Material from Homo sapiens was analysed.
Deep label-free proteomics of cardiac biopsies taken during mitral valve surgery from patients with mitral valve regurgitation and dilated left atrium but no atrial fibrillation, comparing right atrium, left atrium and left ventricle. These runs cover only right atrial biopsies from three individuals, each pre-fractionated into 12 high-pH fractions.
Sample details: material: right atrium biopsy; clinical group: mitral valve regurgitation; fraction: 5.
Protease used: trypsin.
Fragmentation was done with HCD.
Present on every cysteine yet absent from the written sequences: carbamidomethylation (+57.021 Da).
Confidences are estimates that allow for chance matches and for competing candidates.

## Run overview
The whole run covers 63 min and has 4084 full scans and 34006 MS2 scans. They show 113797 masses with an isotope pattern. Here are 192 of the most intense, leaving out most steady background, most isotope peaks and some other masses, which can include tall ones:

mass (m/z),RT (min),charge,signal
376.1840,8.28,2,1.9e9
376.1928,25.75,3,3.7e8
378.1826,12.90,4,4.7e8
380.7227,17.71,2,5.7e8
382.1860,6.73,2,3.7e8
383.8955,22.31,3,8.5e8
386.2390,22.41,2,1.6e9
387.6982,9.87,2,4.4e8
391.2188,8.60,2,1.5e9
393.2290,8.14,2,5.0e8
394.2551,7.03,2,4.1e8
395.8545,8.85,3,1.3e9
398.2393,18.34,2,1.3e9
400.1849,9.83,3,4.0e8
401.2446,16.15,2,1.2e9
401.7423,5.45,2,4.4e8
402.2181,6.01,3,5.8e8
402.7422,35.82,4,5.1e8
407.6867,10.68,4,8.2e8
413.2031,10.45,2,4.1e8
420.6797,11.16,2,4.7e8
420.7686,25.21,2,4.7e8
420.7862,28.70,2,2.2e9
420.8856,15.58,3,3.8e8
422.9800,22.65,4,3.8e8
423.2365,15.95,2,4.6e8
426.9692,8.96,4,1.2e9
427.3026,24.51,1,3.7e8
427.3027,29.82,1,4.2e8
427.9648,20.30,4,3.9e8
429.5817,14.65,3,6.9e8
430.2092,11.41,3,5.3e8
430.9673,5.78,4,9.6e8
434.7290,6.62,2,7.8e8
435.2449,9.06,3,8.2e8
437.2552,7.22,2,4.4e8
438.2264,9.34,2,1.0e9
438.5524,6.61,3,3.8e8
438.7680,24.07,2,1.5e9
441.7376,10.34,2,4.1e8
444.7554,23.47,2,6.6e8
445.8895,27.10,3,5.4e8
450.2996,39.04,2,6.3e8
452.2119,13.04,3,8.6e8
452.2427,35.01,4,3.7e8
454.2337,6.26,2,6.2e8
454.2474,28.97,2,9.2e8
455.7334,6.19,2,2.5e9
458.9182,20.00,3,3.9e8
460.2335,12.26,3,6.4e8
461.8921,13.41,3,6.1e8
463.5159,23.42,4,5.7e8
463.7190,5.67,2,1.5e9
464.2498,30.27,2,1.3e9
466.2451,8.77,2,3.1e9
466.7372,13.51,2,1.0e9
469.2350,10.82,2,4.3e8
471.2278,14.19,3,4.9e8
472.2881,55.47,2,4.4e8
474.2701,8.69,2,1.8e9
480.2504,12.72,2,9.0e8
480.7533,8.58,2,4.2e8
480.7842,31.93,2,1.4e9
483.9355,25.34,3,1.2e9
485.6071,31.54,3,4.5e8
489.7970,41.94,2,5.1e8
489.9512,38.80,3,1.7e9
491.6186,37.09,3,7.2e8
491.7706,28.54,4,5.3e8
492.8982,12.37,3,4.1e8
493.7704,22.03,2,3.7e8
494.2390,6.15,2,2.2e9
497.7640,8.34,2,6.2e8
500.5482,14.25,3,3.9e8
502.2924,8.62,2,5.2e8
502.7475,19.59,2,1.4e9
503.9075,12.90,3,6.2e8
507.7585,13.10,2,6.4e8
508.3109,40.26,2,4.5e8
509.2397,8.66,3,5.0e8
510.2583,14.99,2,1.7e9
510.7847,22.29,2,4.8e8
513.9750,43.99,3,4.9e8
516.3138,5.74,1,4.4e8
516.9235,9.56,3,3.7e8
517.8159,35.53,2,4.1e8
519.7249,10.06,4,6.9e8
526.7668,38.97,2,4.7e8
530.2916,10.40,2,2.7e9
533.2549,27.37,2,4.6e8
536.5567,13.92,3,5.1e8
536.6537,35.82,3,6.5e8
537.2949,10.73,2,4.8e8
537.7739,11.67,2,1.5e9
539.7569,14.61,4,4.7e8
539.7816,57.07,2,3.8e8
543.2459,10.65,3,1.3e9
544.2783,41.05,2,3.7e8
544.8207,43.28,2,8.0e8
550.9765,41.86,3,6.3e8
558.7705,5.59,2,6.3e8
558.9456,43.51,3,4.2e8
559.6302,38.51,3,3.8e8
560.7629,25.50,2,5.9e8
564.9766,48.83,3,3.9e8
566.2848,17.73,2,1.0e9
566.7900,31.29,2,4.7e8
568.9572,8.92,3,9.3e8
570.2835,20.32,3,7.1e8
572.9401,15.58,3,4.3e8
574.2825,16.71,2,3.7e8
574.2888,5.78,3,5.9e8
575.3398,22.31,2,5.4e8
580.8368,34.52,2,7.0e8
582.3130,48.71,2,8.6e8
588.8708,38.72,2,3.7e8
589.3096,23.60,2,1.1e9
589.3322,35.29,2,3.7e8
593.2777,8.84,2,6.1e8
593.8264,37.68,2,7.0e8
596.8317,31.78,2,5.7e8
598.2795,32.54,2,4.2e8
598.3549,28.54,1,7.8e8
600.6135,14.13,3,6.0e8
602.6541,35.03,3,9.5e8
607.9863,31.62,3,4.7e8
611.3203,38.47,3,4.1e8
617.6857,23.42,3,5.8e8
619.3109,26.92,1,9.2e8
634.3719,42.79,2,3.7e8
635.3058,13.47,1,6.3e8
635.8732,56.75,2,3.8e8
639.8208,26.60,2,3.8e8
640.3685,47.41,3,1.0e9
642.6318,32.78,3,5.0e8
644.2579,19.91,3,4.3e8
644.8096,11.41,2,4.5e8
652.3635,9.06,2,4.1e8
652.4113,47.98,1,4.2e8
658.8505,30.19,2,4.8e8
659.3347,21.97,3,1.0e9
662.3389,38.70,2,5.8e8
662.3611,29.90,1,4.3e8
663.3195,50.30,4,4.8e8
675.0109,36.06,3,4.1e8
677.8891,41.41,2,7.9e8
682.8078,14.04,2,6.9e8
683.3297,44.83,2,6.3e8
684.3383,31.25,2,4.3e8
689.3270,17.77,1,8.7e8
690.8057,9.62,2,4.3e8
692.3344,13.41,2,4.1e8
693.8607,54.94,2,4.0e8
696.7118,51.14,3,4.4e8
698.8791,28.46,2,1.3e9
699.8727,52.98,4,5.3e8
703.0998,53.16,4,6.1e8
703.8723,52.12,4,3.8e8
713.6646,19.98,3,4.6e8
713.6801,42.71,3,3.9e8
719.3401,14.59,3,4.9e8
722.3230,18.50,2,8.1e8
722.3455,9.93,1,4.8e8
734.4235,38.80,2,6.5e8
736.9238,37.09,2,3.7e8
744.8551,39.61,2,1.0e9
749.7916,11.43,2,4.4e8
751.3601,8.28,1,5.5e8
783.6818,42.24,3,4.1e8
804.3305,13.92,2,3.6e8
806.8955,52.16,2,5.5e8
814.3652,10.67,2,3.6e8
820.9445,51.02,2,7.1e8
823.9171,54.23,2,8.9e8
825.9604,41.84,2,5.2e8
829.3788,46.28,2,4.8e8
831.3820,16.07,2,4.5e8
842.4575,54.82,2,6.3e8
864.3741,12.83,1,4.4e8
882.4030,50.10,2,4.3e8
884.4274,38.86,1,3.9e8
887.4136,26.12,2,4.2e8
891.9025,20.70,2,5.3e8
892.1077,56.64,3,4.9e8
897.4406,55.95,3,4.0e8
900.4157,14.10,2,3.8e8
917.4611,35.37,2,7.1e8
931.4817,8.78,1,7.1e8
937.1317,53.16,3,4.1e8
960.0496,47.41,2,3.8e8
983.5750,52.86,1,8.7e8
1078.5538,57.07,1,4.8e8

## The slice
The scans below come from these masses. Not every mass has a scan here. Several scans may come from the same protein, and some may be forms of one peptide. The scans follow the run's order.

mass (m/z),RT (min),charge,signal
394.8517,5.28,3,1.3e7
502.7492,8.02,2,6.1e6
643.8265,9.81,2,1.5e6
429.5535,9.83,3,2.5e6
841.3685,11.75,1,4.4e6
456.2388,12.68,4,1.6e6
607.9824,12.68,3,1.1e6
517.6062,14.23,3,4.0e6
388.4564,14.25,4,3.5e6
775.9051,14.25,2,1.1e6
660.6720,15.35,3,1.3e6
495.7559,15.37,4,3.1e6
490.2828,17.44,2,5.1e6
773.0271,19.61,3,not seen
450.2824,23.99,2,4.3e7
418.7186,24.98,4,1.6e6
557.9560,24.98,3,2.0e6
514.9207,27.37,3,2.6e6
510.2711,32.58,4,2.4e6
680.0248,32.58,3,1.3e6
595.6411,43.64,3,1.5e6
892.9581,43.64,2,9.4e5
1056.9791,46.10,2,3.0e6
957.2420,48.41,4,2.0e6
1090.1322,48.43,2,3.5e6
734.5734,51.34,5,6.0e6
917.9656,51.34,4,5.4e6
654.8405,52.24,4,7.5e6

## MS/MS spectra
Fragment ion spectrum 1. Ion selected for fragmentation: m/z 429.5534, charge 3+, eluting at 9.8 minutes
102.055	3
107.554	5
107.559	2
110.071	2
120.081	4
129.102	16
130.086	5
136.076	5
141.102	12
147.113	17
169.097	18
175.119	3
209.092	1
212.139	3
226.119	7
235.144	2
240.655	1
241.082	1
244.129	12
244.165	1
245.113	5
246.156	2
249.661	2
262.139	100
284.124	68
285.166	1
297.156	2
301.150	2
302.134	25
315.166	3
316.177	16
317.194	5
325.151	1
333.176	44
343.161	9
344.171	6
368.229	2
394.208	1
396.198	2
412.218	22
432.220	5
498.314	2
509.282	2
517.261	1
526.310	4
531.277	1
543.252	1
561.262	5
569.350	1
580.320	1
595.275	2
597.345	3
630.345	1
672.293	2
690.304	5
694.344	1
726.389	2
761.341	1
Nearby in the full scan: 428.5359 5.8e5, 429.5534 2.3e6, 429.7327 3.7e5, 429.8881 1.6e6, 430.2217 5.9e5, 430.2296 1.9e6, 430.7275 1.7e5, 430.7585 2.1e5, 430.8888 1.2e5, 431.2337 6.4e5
Leading candidate: QRQLAEEDAAR 0.90
Fragment matches: {"690.304": "y6", "317.194": "y3", "561.262": "y5", "432.220": "y4", "526.310": "b4", "597.345": "b5", "175.119": "y1", "102.055": "imm. E", "396.198": "b3-NH3", "672.293": "y6-H2O", "509.282": "b4-NH3", "246.156": "y2", "498.314": "a4", "726.389": "b6", "761.341": "y7", "543.252": "y5-H2O", "569.350": "a5", "285.166": "b2", "580.320": "b5-NH3"}

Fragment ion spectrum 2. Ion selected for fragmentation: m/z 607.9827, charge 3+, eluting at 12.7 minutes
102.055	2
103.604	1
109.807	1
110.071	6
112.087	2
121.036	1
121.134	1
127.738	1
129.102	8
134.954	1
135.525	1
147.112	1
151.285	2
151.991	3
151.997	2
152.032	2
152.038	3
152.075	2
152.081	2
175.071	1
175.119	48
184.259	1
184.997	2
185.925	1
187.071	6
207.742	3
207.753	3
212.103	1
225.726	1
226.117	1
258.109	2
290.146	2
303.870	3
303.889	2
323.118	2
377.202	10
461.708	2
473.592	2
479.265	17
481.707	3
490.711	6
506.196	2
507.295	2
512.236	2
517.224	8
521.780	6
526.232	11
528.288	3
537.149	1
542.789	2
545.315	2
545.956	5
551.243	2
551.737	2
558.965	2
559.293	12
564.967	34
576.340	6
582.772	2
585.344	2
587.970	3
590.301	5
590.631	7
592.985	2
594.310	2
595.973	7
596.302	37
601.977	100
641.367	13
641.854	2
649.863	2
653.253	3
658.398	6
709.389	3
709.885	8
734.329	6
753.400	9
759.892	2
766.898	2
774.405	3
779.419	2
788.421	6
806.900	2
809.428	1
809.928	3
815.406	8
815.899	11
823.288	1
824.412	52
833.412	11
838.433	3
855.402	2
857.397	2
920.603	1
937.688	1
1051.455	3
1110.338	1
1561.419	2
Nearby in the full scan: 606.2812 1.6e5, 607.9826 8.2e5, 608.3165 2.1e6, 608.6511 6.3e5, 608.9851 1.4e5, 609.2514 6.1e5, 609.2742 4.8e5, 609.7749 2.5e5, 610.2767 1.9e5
Leading candidate: EGAEHERGNAILVRDR 0.99
Fragment matches: {"601.977": "prec-H2O+++", "824.412": "b15++", "175.119": "y1", "564.967": "y15+++", "641.367": "y5-NH3", "815.899": "b15-NH3++", "526.232": "b10++", "815.406": "b15-H2O++", "517.224": "b10-H2O++", "709.885": "y12-NH3++", "490.711": "b9++", "658.398": "y5", "110.071": "imm. H", "187.071": "b2", "576.340": "y10-H2O++", "545.956": "y14+++", "481.707": "b9-H2O++", "774.405": "y13-NH3++", "709.389": "y12-H2O++", "528.288": "y4-NH3", "1051.455": "b10", "653.253": "b6", "838.433": "y15-NH3++", "809.928": "y14-NH3++", "290.146": "y2", "258.109": "b3", "102.055": "a1", "506.196": "b5-H2O", "545.315": "y4", "766.898": "b14++", "585.344": "y10++", "649.863": "y11++", "507.295": "y9++", "582.772": "b11++", "112.087": "imm. R-NH3", "809.428": "y14-H2O++"}

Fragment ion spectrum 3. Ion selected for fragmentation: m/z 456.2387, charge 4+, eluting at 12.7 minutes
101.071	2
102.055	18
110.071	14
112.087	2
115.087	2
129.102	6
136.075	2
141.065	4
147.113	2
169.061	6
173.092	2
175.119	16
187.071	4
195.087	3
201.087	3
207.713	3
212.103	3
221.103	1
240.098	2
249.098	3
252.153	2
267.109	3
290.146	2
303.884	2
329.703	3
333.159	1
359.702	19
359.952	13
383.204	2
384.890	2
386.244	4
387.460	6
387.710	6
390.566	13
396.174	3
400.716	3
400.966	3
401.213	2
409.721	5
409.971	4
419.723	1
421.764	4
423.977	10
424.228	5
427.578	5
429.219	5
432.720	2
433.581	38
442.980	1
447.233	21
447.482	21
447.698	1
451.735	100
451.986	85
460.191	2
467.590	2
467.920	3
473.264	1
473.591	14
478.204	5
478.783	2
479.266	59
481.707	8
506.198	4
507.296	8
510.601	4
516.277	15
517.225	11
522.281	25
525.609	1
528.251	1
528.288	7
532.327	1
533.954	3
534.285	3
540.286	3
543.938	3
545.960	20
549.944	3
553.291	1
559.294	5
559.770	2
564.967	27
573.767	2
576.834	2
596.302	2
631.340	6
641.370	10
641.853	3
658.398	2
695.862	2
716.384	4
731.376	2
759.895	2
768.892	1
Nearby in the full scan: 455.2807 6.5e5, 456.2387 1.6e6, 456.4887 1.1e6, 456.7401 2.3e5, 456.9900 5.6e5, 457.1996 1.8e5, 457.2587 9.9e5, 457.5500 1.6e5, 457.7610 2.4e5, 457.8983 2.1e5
Same neutral mass as scan 2, at another charge and at about the same time. Shared peaks include scan 2's b2, y1, y2, y5, y9++, y14+++ and y15+++.
Leading candidate: EGAEHERGNAILVRDR 0.99
Fragment matches: {"451.735": "prec-H2O++++", "451.986": "prec-NH3++++", "479.266": "y12+++", "433.581": "y11+++", "564.967": "y15+++", "522.281": "y13+++", "545.960": "y14+++", "102.055": "a1", "175.119": "y1", "110.071": "imm. H", "390.566": "y10+++", "517.225": "b10-H2O++", "641.370": "y5-NH3", "423.977": "y15++++", "481.707": "b9-H2O++", "507.296": "y9++", "528.288": "y4-NH3", "169.061": "b2-H2O", "424.228": "y15++++ M+1", "409.721": "y14++++", "429.219": "y3-NH3", "506.198": "b5-H2O", "409.971": "y14++++ M+1", "421.764": "y7++", "386.244": "y6++", "187.071": "b2", "549.944": "b15+++", "329.703": "y5++", "249.098": "internal-EH-H2O", "201.087": "internal-AE", "267.109": "internal-EH", "396.174": "b7-H2O++", "576.834": "y10-NH3++", "290.146": "y2", "478.783": "y8++", "112.087": "imm. R-NH3", "573.767": "b11-H2O++", "658.398": "y5", "240.098": "b3-H2O", "173.092": "internal-AE-CO"}

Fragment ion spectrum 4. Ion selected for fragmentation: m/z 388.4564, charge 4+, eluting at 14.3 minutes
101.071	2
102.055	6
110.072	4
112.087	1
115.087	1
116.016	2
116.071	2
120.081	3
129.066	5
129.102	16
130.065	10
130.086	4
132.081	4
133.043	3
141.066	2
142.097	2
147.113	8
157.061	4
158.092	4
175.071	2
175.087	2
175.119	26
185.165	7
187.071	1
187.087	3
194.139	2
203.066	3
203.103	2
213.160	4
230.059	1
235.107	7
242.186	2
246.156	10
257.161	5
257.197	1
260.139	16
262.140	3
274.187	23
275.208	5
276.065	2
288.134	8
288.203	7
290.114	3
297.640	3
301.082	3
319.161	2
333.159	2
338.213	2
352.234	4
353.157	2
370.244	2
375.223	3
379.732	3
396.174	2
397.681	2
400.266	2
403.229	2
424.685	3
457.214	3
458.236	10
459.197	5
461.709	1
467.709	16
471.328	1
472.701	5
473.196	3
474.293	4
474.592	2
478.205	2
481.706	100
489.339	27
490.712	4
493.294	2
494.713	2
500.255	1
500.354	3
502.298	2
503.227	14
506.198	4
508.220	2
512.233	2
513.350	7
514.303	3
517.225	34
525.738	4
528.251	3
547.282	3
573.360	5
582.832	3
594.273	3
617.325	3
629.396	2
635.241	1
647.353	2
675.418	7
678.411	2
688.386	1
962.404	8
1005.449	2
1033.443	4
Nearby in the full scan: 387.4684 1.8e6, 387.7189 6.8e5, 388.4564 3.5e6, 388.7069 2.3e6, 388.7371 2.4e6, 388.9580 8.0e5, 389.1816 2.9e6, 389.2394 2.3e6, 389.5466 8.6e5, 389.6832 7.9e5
Relative to scan 3, this peptide measures about 271.13 Da lighter. The peaks in common include scan 3's b2 and y1. Shifted by that mass, divided by the ion's charge: scan 3's y5++ to 194.139 (y3++ here), y15+++ to 474.592 (y13+++ here).
Leading candidate: EGAEHERGNAILVR 0.99
Fragment matches: {"481.706": "b9-H2O++", "517.225": "b10-H2O++", "175.119": "y1", "274.187": "y2", "962.404": "b9-H2O", "185.165": "internal-LV-CO", "102.055": "a1", "129.066": "internal-GA", "257.161": "y2-NH3", "490.712": "b9++", "158.092": "y1-NH3", "506.198": "b5-H2O", "110.072": "imm. H", "213.160": "internal-LV", "1033.443": "b10-H2O", "424.685": "b8-H2O++", "457.214": "internal-ERGN", "582.832": "y10++", "514.303": "y9++", "500.354": "y4", "370.244": "y3-NH3", "396.174": "b7-H2O++", "101.071": "internal-GA-CO", "474.592": "y13+++", "647.353": "y11++", "194.139": "y3++", "112.087": "imm. R-NH3", "635.241": "b6-H2O", "187.071": "b2"}

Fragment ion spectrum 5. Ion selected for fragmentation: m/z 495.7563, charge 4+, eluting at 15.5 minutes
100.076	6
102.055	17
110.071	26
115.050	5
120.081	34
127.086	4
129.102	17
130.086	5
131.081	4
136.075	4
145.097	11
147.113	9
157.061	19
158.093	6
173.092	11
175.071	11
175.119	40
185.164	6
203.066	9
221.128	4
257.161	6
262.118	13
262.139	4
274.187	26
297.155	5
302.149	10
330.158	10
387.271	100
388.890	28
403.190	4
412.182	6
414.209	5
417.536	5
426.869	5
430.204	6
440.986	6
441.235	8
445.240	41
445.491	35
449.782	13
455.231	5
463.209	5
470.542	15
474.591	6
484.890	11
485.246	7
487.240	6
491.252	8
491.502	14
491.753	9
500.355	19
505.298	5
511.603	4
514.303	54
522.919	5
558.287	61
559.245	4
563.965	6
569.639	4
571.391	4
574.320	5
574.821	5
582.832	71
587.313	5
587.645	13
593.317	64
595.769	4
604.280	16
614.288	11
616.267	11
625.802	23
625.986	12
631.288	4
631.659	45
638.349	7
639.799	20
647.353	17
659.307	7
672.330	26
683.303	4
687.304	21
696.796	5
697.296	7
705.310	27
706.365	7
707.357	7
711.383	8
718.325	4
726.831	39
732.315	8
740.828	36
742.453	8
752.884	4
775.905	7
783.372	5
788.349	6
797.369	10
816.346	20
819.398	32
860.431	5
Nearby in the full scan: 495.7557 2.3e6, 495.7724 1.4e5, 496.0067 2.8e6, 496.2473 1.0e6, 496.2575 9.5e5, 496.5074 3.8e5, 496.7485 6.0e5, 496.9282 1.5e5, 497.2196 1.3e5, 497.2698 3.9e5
Compared with scan 4, the neutral mass is about 429.20 Da heavier. Shared peaks include scan 4's y1, y2, y4, y9++, y10++, y11++ and y13+++. Moved by the same mass, divided by the ion's charge: that scan's b2 to 616.267 (b6 here), b9++ to 705.310 (b13++ here).
Leading candidate: SDAREGAEHERGNAILVR 0.99
Fragment matches: {"387.271": "y3", "582.832": "y10++", "593.317": "y16+++", "514.303": "y9++", "631.659": "y17+++", "445.240": "y16++++", "175.119": "y1", "740.828": "b14++", "445.491": "y16++++ M+1", "388.890": "y10+++", "705.310": "b13++", "274.187": "y2", "110.071": "imm. H", "687.304": "b7", "816.346": "b8", "500.355": "y4", "102.055": "imm. E", "647.353": "y11++", "470.542": "b13+++", "491.502": "prec-NH3++++", "449.782": "y8++", "616.267": "b6", "175.071": "a2", "797.369": "b15++", "203.066": "b2", "491.753": "prec-NH3++++ M+1", "732.315": "b14-NH3++", "711.383": "y13++", "742.453": "y7", "491.252": "prec-H2O++++", "659.307": "a7", "638.349": "y11-H2O++", "775.905": "y14++", "697.296": "b13-NH3++ M+1", "788.349": "a8", "257.161": "y2-NH3", "158.093": "y1-NH3", "474.591": "y13+++", "430.204": "b4", "574.821": "y10-NH3++ M+1", "505.298": "y9-H2O++", "414.209": "internal-AREG", "574.320": "y10-NH3++", "696.796": "b13-NH3++", "571.391": "y5", "559.245": "b5", "569.639": "y15+++"}

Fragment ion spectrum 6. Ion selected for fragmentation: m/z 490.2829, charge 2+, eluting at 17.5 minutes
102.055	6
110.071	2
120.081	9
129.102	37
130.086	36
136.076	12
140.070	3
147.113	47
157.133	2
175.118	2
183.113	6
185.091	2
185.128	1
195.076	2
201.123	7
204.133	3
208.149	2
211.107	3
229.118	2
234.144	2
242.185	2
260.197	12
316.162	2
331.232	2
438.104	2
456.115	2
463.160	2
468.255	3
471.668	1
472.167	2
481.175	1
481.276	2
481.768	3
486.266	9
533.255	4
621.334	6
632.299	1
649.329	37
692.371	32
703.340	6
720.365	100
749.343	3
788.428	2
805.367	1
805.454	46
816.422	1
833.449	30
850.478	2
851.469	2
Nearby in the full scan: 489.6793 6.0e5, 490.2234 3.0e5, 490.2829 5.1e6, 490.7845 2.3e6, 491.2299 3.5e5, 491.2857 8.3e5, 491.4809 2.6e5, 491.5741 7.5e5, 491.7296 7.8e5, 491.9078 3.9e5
Leading candidate: REISYAIK 0.99
Fragment matches: {"720.365": "b6", "147.113": "y1", "805.454": "a7", "129.102": "y1-H2O", "649.329": "b5", "130.086": "y1-NH3", "692.371": "a6", "833.449": "b7", "260.197": "y2", "136.076": "imm. Y", "486.266": "b4", "201.123": "internal-IS", "621.334": "a5", "183.113": "internal-IS-H2O", "102.055": "imm. E", "703.340": "b6-NH3", "468.255": "b4-H2O", "481.768": "prec-NH3++", "242.185": "y2-H2O", "331.232": "y3", "157.133": "internal-AI-CO", "316.162": "b5-H2O++", "481.276": "prec-H2O++", "816.422": "b7-NH3", "185.128": "internal-AI", "632.299": "b5-NH3"}

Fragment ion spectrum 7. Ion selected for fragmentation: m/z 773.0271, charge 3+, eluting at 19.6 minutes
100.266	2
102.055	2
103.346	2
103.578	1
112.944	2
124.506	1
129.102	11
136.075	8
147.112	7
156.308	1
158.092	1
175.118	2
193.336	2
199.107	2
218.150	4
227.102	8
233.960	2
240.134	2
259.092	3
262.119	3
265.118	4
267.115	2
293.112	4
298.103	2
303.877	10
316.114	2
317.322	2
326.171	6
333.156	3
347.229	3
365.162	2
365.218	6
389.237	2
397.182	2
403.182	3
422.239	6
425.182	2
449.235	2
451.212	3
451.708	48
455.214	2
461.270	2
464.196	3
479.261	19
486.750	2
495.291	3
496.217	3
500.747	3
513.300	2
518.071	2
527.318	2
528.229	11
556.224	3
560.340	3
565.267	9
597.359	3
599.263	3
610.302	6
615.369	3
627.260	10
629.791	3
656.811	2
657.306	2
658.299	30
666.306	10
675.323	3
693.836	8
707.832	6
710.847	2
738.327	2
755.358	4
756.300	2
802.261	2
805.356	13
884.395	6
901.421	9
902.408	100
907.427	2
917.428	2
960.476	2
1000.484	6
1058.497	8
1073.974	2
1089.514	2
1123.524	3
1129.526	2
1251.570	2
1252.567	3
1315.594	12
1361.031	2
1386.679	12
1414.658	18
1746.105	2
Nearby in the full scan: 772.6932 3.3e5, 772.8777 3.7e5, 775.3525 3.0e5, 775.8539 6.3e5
Leading candidate: RKECTPEVEEGVPPTSDEEK at M+1 0.90
Fragment matches: {"902.408": "y8", "451.708": "y8++", "658.299": "b11++", "1414.658": "b12", "805.356": "y7", "1315.594": "b11", "129.102": "y1-H2O", "627.260": "internal-PPTSDE", "565.267": "b9++", "901.421": "b7", "227.102": "internal-PE", "1058.497": "y10", "147.112": "y1", "884.395": "b7-NH3", "707.832": "b12++", "326.171": "internal-PEV", "1000.484": "b8", "500.747": "b8++", "675.323": "b5", "403.182": "y7++", "451.212": "b7++", "259.092": "internal-EE", "629.791": "b10++", "316.114": "internal-EEG", "102.055": "imm. E", "199.107": "internal-TP", "657.306": "b5-H2O", "455.214": "internal-PEVE", "1129.526": "b9", "298.103": "internal-EEG-H2O"}

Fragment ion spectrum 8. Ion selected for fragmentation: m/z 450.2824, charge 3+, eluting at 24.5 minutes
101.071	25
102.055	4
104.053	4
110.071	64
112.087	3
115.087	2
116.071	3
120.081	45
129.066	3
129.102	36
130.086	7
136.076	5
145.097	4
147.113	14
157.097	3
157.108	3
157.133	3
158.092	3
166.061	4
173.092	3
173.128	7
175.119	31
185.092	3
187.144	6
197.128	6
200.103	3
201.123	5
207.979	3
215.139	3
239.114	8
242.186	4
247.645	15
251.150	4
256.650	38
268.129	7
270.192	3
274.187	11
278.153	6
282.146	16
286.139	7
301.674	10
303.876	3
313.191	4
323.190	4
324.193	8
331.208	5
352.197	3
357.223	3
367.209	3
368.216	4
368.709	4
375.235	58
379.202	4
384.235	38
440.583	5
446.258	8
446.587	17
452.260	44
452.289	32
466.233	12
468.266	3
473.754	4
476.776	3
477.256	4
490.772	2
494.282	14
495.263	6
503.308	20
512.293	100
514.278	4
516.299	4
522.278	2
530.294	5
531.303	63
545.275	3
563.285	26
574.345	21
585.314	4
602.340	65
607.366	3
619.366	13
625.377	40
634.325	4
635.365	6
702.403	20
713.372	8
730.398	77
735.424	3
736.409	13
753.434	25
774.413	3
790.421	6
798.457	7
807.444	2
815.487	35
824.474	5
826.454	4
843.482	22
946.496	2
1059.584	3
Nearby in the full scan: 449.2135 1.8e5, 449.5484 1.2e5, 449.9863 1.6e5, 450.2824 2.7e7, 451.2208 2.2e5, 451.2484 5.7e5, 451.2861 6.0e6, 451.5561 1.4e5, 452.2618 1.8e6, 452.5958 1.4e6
Leading candidate: unassigned

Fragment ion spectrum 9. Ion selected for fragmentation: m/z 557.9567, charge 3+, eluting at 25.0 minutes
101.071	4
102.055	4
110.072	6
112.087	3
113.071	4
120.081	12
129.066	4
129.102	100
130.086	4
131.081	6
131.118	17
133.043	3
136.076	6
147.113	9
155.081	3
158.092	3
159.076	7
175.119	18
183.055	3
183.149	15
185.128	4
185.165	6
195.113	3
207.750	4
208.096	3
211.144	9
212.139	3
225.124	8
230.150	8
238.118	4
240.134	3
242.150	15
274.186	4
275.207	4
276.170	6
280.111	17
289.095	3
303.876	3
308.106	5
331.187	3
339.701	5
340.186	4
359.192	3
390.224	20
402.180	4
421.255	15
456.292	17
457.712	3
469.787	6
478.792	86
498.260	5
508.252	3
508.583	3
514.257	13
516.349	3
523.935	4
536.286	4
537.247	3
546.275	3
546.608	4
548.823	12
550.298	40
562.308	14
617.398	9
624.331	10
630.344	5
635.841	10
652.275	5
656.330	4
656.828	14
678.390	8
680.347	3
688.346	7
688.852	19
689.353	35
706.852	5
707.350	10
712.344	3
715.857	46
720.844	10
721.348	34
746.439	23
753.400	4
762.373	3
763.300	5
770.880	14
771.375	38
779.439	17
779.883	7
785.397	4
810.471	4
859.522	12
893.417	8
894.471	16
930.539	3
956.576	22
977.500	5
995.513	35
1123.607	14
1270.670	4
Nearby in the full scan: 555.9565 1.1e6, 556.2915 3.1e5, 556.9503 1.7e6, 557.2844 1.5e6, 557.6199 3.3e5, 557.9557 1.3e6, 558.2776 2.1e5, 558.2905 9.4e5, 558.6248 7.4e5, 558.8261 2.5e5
Leading candidate: IQCFKTDTKEFVR 0.99
Fragment matches: {"715.857": "y11++", "550.298": "y4", "771.375": "y12-NH3++", "995.513": "y8", "390.224": "y6++", "175.119": "y1", "779.439": "y6", "894.471": "y7", "242.150": "b2", "421.255": "y3", "770.880": "y12-H2O++", "1123.607": "y9", "562.308": "y9++", "120.081": "imm. F", "635.841": "y10++", "707.350": "y11-NH3++", "678.390": "y5", "893.417": "b7", "225.124": "b2-NH3", "779.883": "y12++", "706.852": "y11-H2O++", "339.701": "y5++", "977.500": "y8-H2O", "498.260": "y8++", "101.071": "imm. Q", "402.180": "b3", "102.055": "imm. E", "1270.670": "y10", "274.186": "y2", "133.043": "imm. C(cam)", "537.247": "internal-CFKT", "331.187": "y5-NH3++", "112.087": "imm. R-NH3", "359.192": "internal-TKE", "158.092": "y1-NH3"}

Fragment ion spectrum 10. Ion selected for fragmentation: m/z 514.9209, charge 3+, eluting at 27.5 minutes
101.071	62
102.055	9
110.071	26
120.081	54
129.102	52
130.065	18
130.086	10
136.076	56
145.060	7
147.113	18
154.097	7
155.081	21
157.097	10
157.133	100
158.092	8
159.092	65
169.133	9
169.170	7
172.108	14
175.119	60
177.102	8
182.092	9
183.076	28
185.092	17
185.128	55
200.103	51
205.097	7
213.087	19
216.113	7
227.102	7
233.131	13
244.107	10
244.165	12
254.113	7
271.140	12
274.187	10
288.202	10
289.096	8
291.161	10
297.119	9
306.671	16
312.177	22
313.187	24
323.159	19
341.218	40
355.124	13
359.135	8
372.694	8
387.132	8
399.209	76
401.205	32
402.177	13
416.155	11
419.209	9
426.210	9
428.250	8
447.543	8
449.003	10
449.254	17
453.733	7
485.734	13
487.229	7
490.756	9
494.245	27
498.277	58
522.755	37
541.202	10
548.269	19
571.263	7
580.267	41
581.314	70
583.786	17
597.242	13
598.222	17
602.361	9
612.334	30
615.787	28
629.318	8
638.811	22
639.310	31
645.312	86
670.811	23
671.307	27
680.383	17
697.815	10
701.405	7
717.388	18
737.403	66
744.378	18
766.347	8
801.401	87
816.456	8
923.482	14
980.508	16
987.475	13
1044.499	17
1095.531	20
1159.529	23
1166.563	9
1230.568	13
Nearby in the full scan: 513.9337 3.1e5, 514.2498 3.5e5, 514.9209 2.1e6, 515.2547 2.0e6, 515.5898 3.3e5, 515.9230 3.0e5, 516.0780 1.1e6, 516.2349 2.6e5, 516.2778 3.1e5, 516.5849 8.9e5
Leading candidate: LAQAN[Deamidated]GWGVM[Oxidation]VSHR 0.99
Fragment matches: {"157.133": "a2", "801.401": "y7", "645.312": "y5", "399.209": "y3", "581.314": "y5-CH4SO", "737.403": "y7-CH4SO", "159.092": "imm. W", "101.071": "imm. Q", "175.119": "y1", "498.277": "y4", "185.128": "b2", "129.102": "internal-GV-CO", "200.103": "internal-AQ", "580.267": "y10++", "522.755": "y9++", "401.205": "y7++", "615.787": "y11++", "494.245": "y8++", "671.307": "y12-NH3++", "110.071": "imm. H", "313.187": "b3", "670.811": "y12-H2O++", "1159.529": "y10", "312.177": "y2", "1095.531": "y10-CH4SO", "548.269": "y10-CH4SO++", "323.159": "y5++", "744.378": "y6", "1044.499": "y9", "583.786": "y11-CH4SO++", "680.383": "y6-CH4SO", "980.508": "y9-CH4SO", "923.482": "y8-CH4SO", "172.108": "internal-AQ-CO", "1230.568": "y11", "485.734": "y8-NH3++", "987.475": "y8", "271.140": "internal-AQA", "416.155": "internal-N[Deamidated]GWG", "244.107": "internal-GW", "157.097": "internal-GV", "291.161": "y5-CH4SO++", "1166.563": "y11-CH4SO", "490.756": "y9-CH4SO++", "158.092": "y1-NH3", "372.694": "y6++", "359.135": "internal-N[Deamidated]GW", "571.263": "y10-H2O++", "216.113": "internal-GW-CO"}

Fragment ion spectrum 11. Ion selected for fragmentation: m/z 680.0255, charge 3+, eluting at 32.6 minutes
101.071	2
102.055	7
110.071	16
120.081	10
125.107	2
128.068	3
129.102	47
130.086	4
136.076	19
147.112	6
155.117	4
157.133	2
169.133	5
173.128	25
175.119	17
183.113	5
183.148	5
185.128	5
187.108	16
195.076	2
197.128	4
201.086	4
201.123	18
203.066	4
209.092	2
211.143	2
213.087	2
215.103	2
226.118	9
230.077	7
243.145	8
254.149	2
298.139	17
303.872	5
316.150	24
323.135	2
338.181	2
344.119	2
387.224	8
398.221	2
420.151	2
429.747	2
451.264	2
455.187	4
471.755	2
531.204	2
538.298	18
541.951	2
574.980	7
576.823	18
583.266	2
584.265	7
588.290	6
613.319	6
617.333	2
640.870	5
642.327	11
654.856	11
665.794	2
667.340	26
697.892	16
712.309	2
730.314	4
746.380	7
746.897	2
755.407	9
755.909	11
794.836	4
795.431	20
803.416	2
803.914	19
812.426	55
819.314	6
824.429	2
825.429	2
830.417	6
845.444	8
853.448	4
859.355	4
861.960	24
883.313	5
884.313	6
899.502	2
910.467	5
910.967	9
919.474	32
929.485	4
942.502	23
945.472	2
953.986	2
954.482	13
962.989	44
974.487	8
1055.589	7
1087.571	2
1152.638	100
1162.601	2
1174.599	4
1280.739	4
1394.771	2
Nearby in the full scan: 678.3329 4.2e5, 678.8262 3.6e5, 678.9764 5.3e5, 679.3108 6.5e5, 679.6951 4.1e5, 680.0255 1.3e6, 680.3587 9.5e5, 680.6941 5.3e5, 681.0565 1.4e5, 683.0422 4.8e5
Leading candidate: LSDVNDNKPIFKESLYR 0.99
Fragment matches: {"1152.638": "y9", "812.426": "y13++", "962.989": "y16++", "919.474": "y15++", "667.340": "y5", "173.128": "a2", "316.150": "b3", "861.960": "y14++", "942.502": "y7", "795.431": "y6", "136.076": "imm. Y", "803.914": "y13-NH3++", "576.823": "y9++", "201.123": "b2", "538.298": "y4", "175.119": "y1", "298.139": "b3-H2O", "187.108": "internal-DV-CO", "697.892": "y11++", "954.482": "y16-NH3++", "642.327": "y16+++", "755.909": "y12++ M+1", "120.081": "imm. F", "755.407": "y12++", "910.967": "y15-NH3++", "243.145": "internal-NK", "102.055": "imm. E", "574.980": "y14+++", "1055.589": "y8", "230.077": "internal-ND", "613.319": "b11-H2O++", "640.870": "y10++", "183.148": "internal-PI-CO", "183.113": "b2-H2O", "910.467": "y15-H2O++", "203.066": "internal-SD", "853.448": "y14-NH3++", "1280.739": "y10", "451.264": "y3", "471.755": "y7++", "215.103": "internal-DV", "746.897": "y12-NH3++", "1394.771": "y11", "344.119": "internal-NDN", "398.221": "y6++", "338.181": "y2", "953.986": "y16-H2O++", "803.416": "y13-H2O++", "211.143": "internal-PI"}

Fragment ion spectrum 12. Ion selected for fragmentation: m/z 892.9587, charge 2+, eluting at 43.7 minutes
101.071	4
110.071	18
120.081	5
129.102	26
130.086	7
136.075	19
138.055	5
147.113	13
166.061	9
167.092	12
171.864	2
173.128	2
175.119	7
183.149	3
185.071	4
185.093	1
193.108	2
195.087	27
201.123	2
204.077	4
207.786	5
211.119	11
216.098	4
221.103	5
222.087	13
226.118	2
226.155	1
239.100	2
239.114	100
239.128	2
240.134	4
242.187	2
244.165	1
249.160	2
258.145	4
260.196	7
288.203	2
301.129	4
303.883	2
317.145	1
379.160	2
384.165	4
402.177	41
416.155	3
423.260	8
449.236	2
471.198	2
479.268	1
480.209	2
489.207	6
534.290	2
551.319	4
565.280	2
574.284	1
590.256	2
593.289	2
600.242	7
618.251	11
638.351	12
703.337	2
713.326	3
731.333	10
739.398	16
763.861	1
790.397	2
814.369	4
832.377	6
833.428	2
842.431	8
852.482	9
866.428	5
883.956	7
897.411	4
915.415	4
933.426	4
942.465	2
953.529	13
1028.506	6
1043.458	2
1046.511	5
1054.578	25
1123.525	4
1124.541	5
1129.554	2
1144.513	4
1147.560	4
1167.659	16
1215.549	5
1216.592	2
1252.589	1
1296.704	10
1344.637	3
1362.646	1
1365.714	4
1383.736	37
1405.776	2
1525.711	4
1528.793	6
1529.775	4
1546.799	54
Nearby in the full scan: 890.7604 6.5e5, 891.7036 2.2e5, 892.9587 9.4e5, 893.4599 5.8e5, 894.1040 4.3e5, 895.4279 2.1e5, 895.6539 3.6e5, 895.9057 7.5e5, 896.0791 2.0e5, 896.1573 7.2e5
Leading candidate: THYSELTTLTSQYIK 0.99
Fragment matches: {"239.114": "b2", "1546.799": "y13", "402.177": "b3", "1383.736": "y12", "129.102": "y1-H2O", "1054.578": "y9", "136.075": "imm. Y", "110.071": "imm. H", "1167.659": "y10", "739.398": "y6", "147.113": "y1", "953.529": "y8", "638.351": "y5", "618.251": "b5", "211.119": "a2", "731.333": "b6", "1296.704": "y11", "852.482": "y7", "842.431": "y14++", "423.260": "y3", "260.196": "y2", "883.956": "prec-H2O++", "600.242": "b5-H2O", "130.086": "y1-NH3", "832.377": "b7", "489.207": "b4", "1528.793": "y13-H2O", "1028.506": "b9-H2O", "1046.511": "b9", "221.103": "b2-H2O", "101.071": "imm. Q", "1525.711": "b13", "915.415": "b8-H2O", "814.369": "b7-H2O", "301.129": "internal-HY", "1529.775": "y13-NH3", "384.165": "b3-H2O", "933.426": "b8", "216.098": "internal-SQ", "551.319": "y4", "1147.560": "b10", "1365.714": "y12-H2O", "713.326": "b6-H2O", "1344.637": "b12-H2O", "833.428": "y14-H2O++", "534.290": "y4-NH3", "379.160": "internal-SQY", "480.209": "internal-TSQY", "703.337": "a6", "565.280": "b10-H2O++", "590.256": "a5", "1216.592": "b11-H2O", "242.187": "y2-H2O", "1129.554": "b10-H2O", "471.198": "b4-H2O", "317.145": "internal-TSQ", "574.284": "b10++", "1362.646": "b12"}

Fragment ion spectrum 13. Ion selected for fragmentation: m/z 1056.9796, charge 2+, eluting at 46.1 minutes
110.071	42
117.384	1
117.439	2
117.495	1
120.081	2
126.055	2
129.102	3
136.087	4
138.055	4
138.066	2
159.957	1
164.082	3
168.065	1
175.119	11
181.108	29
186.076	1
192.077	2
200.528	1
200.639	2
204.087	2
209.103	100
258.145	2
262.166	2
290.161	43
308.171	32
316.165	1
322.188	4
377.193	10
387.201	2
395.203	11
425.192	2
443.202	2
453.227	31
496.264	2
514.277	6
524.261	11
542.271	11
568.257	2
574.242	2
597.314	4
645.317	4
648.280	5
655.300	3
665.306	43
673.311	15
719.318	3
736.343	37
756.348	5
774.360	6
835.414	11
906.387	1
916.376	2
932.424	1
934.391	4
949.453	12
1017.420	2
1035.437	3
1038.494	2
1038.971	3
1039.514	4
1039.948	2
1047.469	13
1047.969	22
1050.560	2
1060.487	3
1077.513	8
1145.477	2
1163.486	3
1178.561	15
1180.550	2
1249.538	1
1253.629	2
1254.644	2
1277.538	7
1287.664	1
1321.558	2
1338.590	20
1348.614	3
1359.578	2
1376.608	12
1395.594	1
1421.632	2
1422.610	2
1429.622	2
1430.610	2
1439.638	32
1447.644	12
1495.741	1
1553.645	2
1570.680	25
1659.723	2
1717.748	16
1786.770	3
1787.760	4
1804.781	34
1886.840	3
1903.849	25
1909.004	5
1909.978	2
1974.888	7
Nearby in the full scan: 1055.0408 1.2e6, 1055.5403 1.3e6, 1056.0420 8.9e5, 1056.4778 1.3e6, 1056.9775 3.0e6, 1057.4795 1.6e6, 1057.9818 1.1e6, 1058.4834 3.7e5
Leading candidate: HAVSFMTCTQNVAPDMFR at M+1 0.99
Fragment matches: {"209.103": "b2", "290.161": "b3-H2O", "665.306": "y5", "110.071": "imm. H", "736.343": "y6", "1804.781": "y15", "308.171": "b3", "1439.638": "y12", "453.227": "y3", "181.108": "a2", "1903.849": "y16", "1570.680": "y13", "1047.969": "prec-NH3++", "1338.590": "y11", "1717.748": "y14", "1178.561": "y10", "673.311": "b6", "1047.469": "prec-H2O++", "949.453": "y8", "1376.608": "b12", "1447.644": "b13", "524.261": "b5-H2O", "395.203": "b4", "542.271": "b5", "175.119": "y1", "835.414": "y7", "377.193": "b4-H2O", "1077.513": "y9", "1974.888": "y17", "1277.538": "b11", "514.277": "a5", "774.360": "b7", "756.348": "b7-H2O", "648.280": "y5-NH3", "934.391": "b8", "322.188": "y2", "645.317": "a6", "1787.760": "y15-NH3", "1035.437": "b9", "1163.486": "b10", "719.318": "y6-NH3", "1348.614": "a12", "655.300": "b6-H2O", "1786.770": "y15-H2O", "1060.487": "y9-NH3", "1422.610": "y12-NH3", "1430.610": "b13-NH3", "120.081": "imm. F", "1321.558": "y11-NH3", "568.257": "y4", "1421.632": "y12-H2O", "1659.723": "b15", "1553.645": "y13-NH3", "1359.578": "b12-NH3", "1145.477": "b10-H2O", "258.145": "internal-AVS", "1429.622": "b13-H2O", "1017.420": "b9-H2O", "916.376": "b8-H2O", "932.424": "y8-NH3", "1249.538": "a11"}

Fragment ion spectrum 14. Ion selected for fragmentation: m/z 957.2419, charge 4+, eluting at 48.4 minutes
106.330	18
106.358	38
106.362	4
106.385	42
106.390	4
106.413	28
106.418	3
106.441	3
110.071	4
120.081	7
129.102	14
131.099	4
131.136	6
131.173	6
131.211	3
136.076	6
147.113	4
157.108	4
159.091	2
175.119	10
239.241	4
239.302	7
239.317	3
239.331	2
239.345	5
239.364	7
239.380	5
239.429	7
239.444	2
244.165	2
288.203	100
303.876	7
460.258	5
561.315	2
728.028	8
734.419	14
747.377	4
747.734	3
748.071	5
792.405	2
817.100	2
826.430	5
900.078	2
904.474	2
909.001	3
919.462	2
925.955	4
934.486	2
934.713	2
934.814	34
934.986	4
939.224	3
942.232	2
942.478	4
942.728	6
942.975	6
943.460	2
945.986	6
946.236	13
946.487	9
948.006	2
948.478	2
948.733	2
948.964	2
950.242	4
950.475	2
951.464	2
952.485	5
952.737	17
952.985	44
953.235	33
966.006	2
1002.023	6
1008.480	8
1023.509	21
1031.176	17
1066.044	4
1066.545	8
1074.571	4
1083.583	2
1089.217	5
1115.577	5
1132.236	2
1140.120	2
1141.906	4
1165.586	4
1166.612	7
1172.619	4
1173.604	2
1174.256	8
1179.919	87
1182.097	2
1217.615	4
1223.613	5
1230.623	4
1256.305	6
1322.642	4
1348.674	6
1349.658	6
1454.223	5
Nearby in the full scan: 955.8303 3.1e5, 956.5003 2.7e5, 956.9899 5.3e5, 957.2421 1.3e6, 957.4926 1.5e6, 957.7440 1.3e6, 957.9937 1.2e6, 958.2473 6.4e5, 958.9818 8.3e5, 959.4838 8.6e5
Leading candidate: RFKETTRPFSNECLGTTRPVVPIDSSDFALDIR at M+1 0.90
Fragment matches: {"288.203": "y2", "1179.919": "b31+++", "952.985": "prec-NH3++++ M+1", "934.814": "b24+++", "953.235": "prec-NH3++++ M+2", "1023.509": "y9", "952.737": "prec-NH3++++", "1031.176": "b27+++", "734.419": "y6", "175.119": "y1", "728.028": "b18+++", "120.081": "imm. F", "1166.612": "y21++", "1348.674": "y12", "952.485": "prec-H2O++++", "826.430": "b21+++", "1223.613": "y32+++", "460.258": "b7++", "747.377": "b12++", "1322.642": "y24-H2O++", "157.108": "y1-H2O", "1217.615": "b32+++", "1230.623": "b21-NH3++", "561.315": "b4"}

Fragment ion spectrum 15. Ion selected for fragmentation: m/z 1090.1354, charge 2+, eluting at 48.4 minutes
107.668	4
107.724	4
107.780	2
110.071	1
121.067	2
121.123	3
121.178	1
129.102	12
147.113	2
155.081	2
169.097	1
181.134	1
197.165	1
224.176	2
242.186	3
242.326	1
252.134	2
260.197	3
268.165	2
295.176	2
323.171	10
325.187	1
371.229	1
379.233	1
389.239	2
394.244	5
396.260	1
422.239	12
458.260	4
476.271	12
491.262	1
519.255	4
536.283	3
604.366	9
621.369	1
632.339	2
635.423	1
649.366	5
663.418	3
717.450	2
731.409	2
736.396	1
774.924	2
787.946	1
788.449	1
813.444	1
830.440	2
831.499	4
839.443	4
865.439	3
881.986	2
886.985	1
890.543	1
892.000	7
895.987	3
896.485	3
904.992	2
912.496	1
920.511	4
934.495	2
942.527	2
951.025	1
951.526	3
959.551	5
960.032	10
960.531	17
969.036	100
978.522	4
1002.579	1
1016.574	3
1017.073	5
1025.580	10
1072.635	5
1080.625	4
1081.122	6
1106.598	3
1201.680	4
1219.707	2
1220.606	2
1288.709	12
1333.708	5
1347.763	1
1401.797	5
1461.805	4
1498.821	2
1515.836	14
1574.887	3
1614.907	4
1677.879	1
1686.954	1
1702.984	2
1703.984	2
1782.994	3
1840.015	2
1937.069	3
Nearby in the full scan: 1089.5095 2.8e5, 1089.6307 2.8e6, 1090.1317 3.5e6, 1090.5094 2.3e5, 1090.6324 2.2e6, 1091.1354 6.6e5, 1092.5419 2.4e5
Leading candidate: KLPGPAVNLSEIQNIKSELK at M+1 0.99
Fragment matches: {"969.036": "y18++", "960.531": "y18-NH3++", "1515.836": "y13", "476.271": "y4", "129.102": "y1-H2O", "422.239": "internal-PGPAV", "1288.709": "y11", "960.032": "b18++", "1025.580": "y19++", "323.171": "internal-PGPA", "604.366": "y5", "892.000": "y16++", "1081.122": "prec-NH3++", "1401.797": "y12", "1072.635": "y9", "959.551": "y8", "1017.073": "y19-NH3++", "1614.907": "y14", "458.260": "y4-H2O", "920.511": "y17++", "1080.625": "prec-H2O++", "1461.805": "b14", "831.499": "y7", "1201.680": "y10", "260.197": "y2", "1937.069": "y18", "951.526": "b18-NH3++", "1574.887": "b15", "1782.994": "y16", "1016.574": "b19++", "663.418": "b7", "242.186": "b2", "536.283": "internal-PGPAVN", "1840.015": "y17", "155.081": "internal-PG", "1219.707": "b12", "717.450": "y6", "942.527": "y8-NH3", "1703.984": "b16 M+1", "147.113": "y1", "389.239": "y3", "224.176": "b2-H2O", "1498.821": "y13-NH3", "268.165": "internal-LPG", "1702.984": "b16", "731.409": "b14++", "252.134": "internal-PGP", "890.543": "b9", "951.025": "b18-H2O++", "396.260": "b4", "1347.763": "b13", "788.449": "b15++ M+1", "371.229": "y3-H2O", "379.233": "b4-NH3", "325.187": "internal-GPAV", "169.097": "internal-PA", "787.946": "b15++", "635.423": "a7"}

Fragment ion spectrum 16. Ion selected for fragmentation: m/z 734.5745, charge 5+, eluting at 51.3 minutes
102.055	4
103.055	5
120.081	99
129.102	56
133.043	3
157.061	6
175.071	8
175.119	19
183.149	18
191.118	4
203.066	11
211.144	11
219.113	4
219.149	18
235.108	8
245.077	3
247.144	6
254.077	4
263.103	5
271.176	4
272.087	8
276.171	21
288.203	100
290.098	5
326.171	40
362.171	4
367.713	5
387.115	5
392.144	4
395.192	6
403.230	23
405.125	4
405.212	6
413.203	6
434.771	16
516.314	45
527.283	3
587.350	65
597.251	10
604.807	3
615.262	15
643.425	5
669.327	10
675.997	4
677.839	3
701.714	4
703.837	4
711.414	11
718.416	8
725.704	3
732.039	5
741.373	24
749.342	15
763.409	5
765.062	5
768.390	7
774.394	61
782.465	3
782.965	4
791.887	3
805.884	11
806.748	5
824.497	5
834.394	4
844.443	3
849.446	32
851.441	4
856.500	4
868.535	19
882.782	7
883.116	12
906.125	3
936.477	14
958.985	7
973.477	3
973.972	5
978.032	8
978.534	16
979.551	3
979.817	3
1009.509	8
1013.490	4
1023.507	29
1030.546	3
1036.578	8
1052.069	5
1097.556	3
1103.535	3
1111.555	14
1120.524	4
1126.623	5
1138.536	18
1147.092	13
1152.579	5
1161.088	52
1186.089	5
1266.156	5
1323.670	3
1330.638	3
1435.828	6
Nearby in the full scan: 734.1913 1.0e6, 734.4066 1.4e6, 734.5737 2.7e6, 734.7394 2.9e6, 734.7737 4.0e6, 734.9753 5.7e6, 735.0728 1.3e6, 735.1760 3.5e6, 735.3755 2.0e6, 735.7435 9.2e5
Leading candidate: FKETTRPFSNECLGTTRPVVPIDSSDFALDIR 0.99
Fragment matches: {"288.203": "y2", "120.081": "imm. F", "587.350": "y5", "774.394": "b20+++", "1161.088": "b20++", "516.314": "y4", "326.171": "internal-PID", "849.446": "y7", "1023.507": "y9", "741.373": "b19+++", "403.230": "y3", "276.171": "b2", "175.119": "y1", "1138.536": "y10", "183.149": "internal-PI-CO", "749.342": "b12++", "615.262": "internal-PIDSSD", "1111.555": "b19++", "936.477": "y8", "883.116": "b23+++ M+1", "805.884": "b13++", "211.144": "internal-PI", "203.066": "internal-DS", "669.327": "b11++", "235.108": "internal-FS", "175.071": "internal-SS", "272.087": "internal-DSS-H2O", "882.782": "b23+++", "405.212": "b3", "157.061": "internal-SS-H2O", "413.203": "internal-PIDS", "263.103": "internal-DF", "367.713": "y6++", "1152.579": "b20-NH3++", "290.098": "internal-DSS", "1266.156": "b22++", "763.409": "b6", "806.748": "b21+++", "191.118": "internal-FA-CO", "102.055": "imm. E", "219.113": "internal-FA", "1013.490": "b17++", "405.125": "internal-DSSD", "675.997": "b17+++", "1120.524": "y10-H2O", "271.176": "y2-NH3", "834.394": "b14++", "133.043": "imm. C(cam)", "1323.670": "b23++", "844.443": "b22+++", "604.807": "b10++"}

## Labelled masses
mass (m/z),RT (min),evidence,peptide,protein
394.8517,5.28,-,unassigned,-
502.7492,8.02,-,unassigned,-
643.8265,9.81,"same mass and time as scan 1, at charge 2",QRQLAEEDAAR,PLEC
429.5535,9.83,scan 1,QRQLAEEDAAR,PLEC
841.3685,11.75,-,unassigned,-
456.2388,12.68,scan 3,EGAEHERGNAILVRDR,PAM
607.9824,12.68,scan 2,EGAEHERGNAILVRDR,PAM
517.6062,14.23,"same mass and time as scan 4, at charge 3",EGAEHERGNAILVR,PAM
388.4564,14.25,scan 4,EGAEHERGNAILVR,PAM
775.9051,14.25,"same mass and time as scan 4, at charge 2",EGAEHERGNAILVR,PAM
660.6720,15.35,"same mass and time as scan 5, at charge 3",SDAREGAEHERGNAILVR,PAM
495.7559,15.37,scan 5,SDAREGAEHERGNAILVR,PAM
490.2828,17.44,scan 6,REISYAIK,DNM2 (or a close relative)
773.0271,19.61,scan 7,RKECTPEVEEGVPPTSDEEK at M+1,SMPX
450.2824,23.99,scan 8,unassigned,-
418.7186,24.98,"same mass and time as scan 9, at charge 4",IQCFKTDTKEFVR,PAM
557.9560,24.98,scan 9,IQCFKTDTKEFVR,PAM
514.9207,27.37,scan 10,LAQAN[Deamidated]GWGVM[Oxidation]VSHR,ENO1
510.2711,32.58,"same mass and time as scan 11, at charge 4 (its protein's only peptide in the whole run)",LSDVNDNKPIFKESLYR,CDH19 (rests on one peptide)
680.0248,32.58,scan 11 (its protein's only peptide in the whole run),LSDVNDNKPIFKESLYR,CDH19 (rests on one peptide)
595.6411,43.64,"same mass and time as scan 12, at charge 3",THYSELTTLTSQYIK,PLEC
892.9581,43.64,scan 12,THYSELTTLTSQYIK,PLEC
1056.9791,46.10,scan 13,HAVSFMTCTQNVAPDMFR at M+1,PAM
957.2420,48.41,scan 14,RFKETTRPFSNECLGTTRPVVPIDSSDFALDIR at M+1,PAM
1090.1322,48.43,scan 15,KLPGPAVNLSEIQNIKSELK at M+1,SMPX
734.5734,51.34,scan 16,FKETTRPFSNECLGTTRPVVPIDSSDFALDIR,PAM
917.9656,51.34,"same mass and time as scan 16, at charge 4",FKETTRPFSNECLGTTRPVVPIDSSDFALDIR,PAM
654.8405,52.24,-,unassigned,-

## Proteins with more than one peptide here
- Scans 1 and 12: 2 peptides of Plectin (PLEC, Q15149). These scans cover residues 1458-1472 and 1953-1963 of its 4684 residues.
- Scans 2, 3, 4, 5, 9, 13, 14 and 16: 7 peptides of Peptidyl-glycine alpha-amidating monooxygenase (PAM, P19021). These scans cover residues 30-62, 322-339, 438-457 and 708-720 of its 973 residues.
- Scans 7 and 15: 2 peptides of Small muscular protein (SMPX, Q9UHP9). These scans cover residues 35-54 and 62-81 of its 88 residues.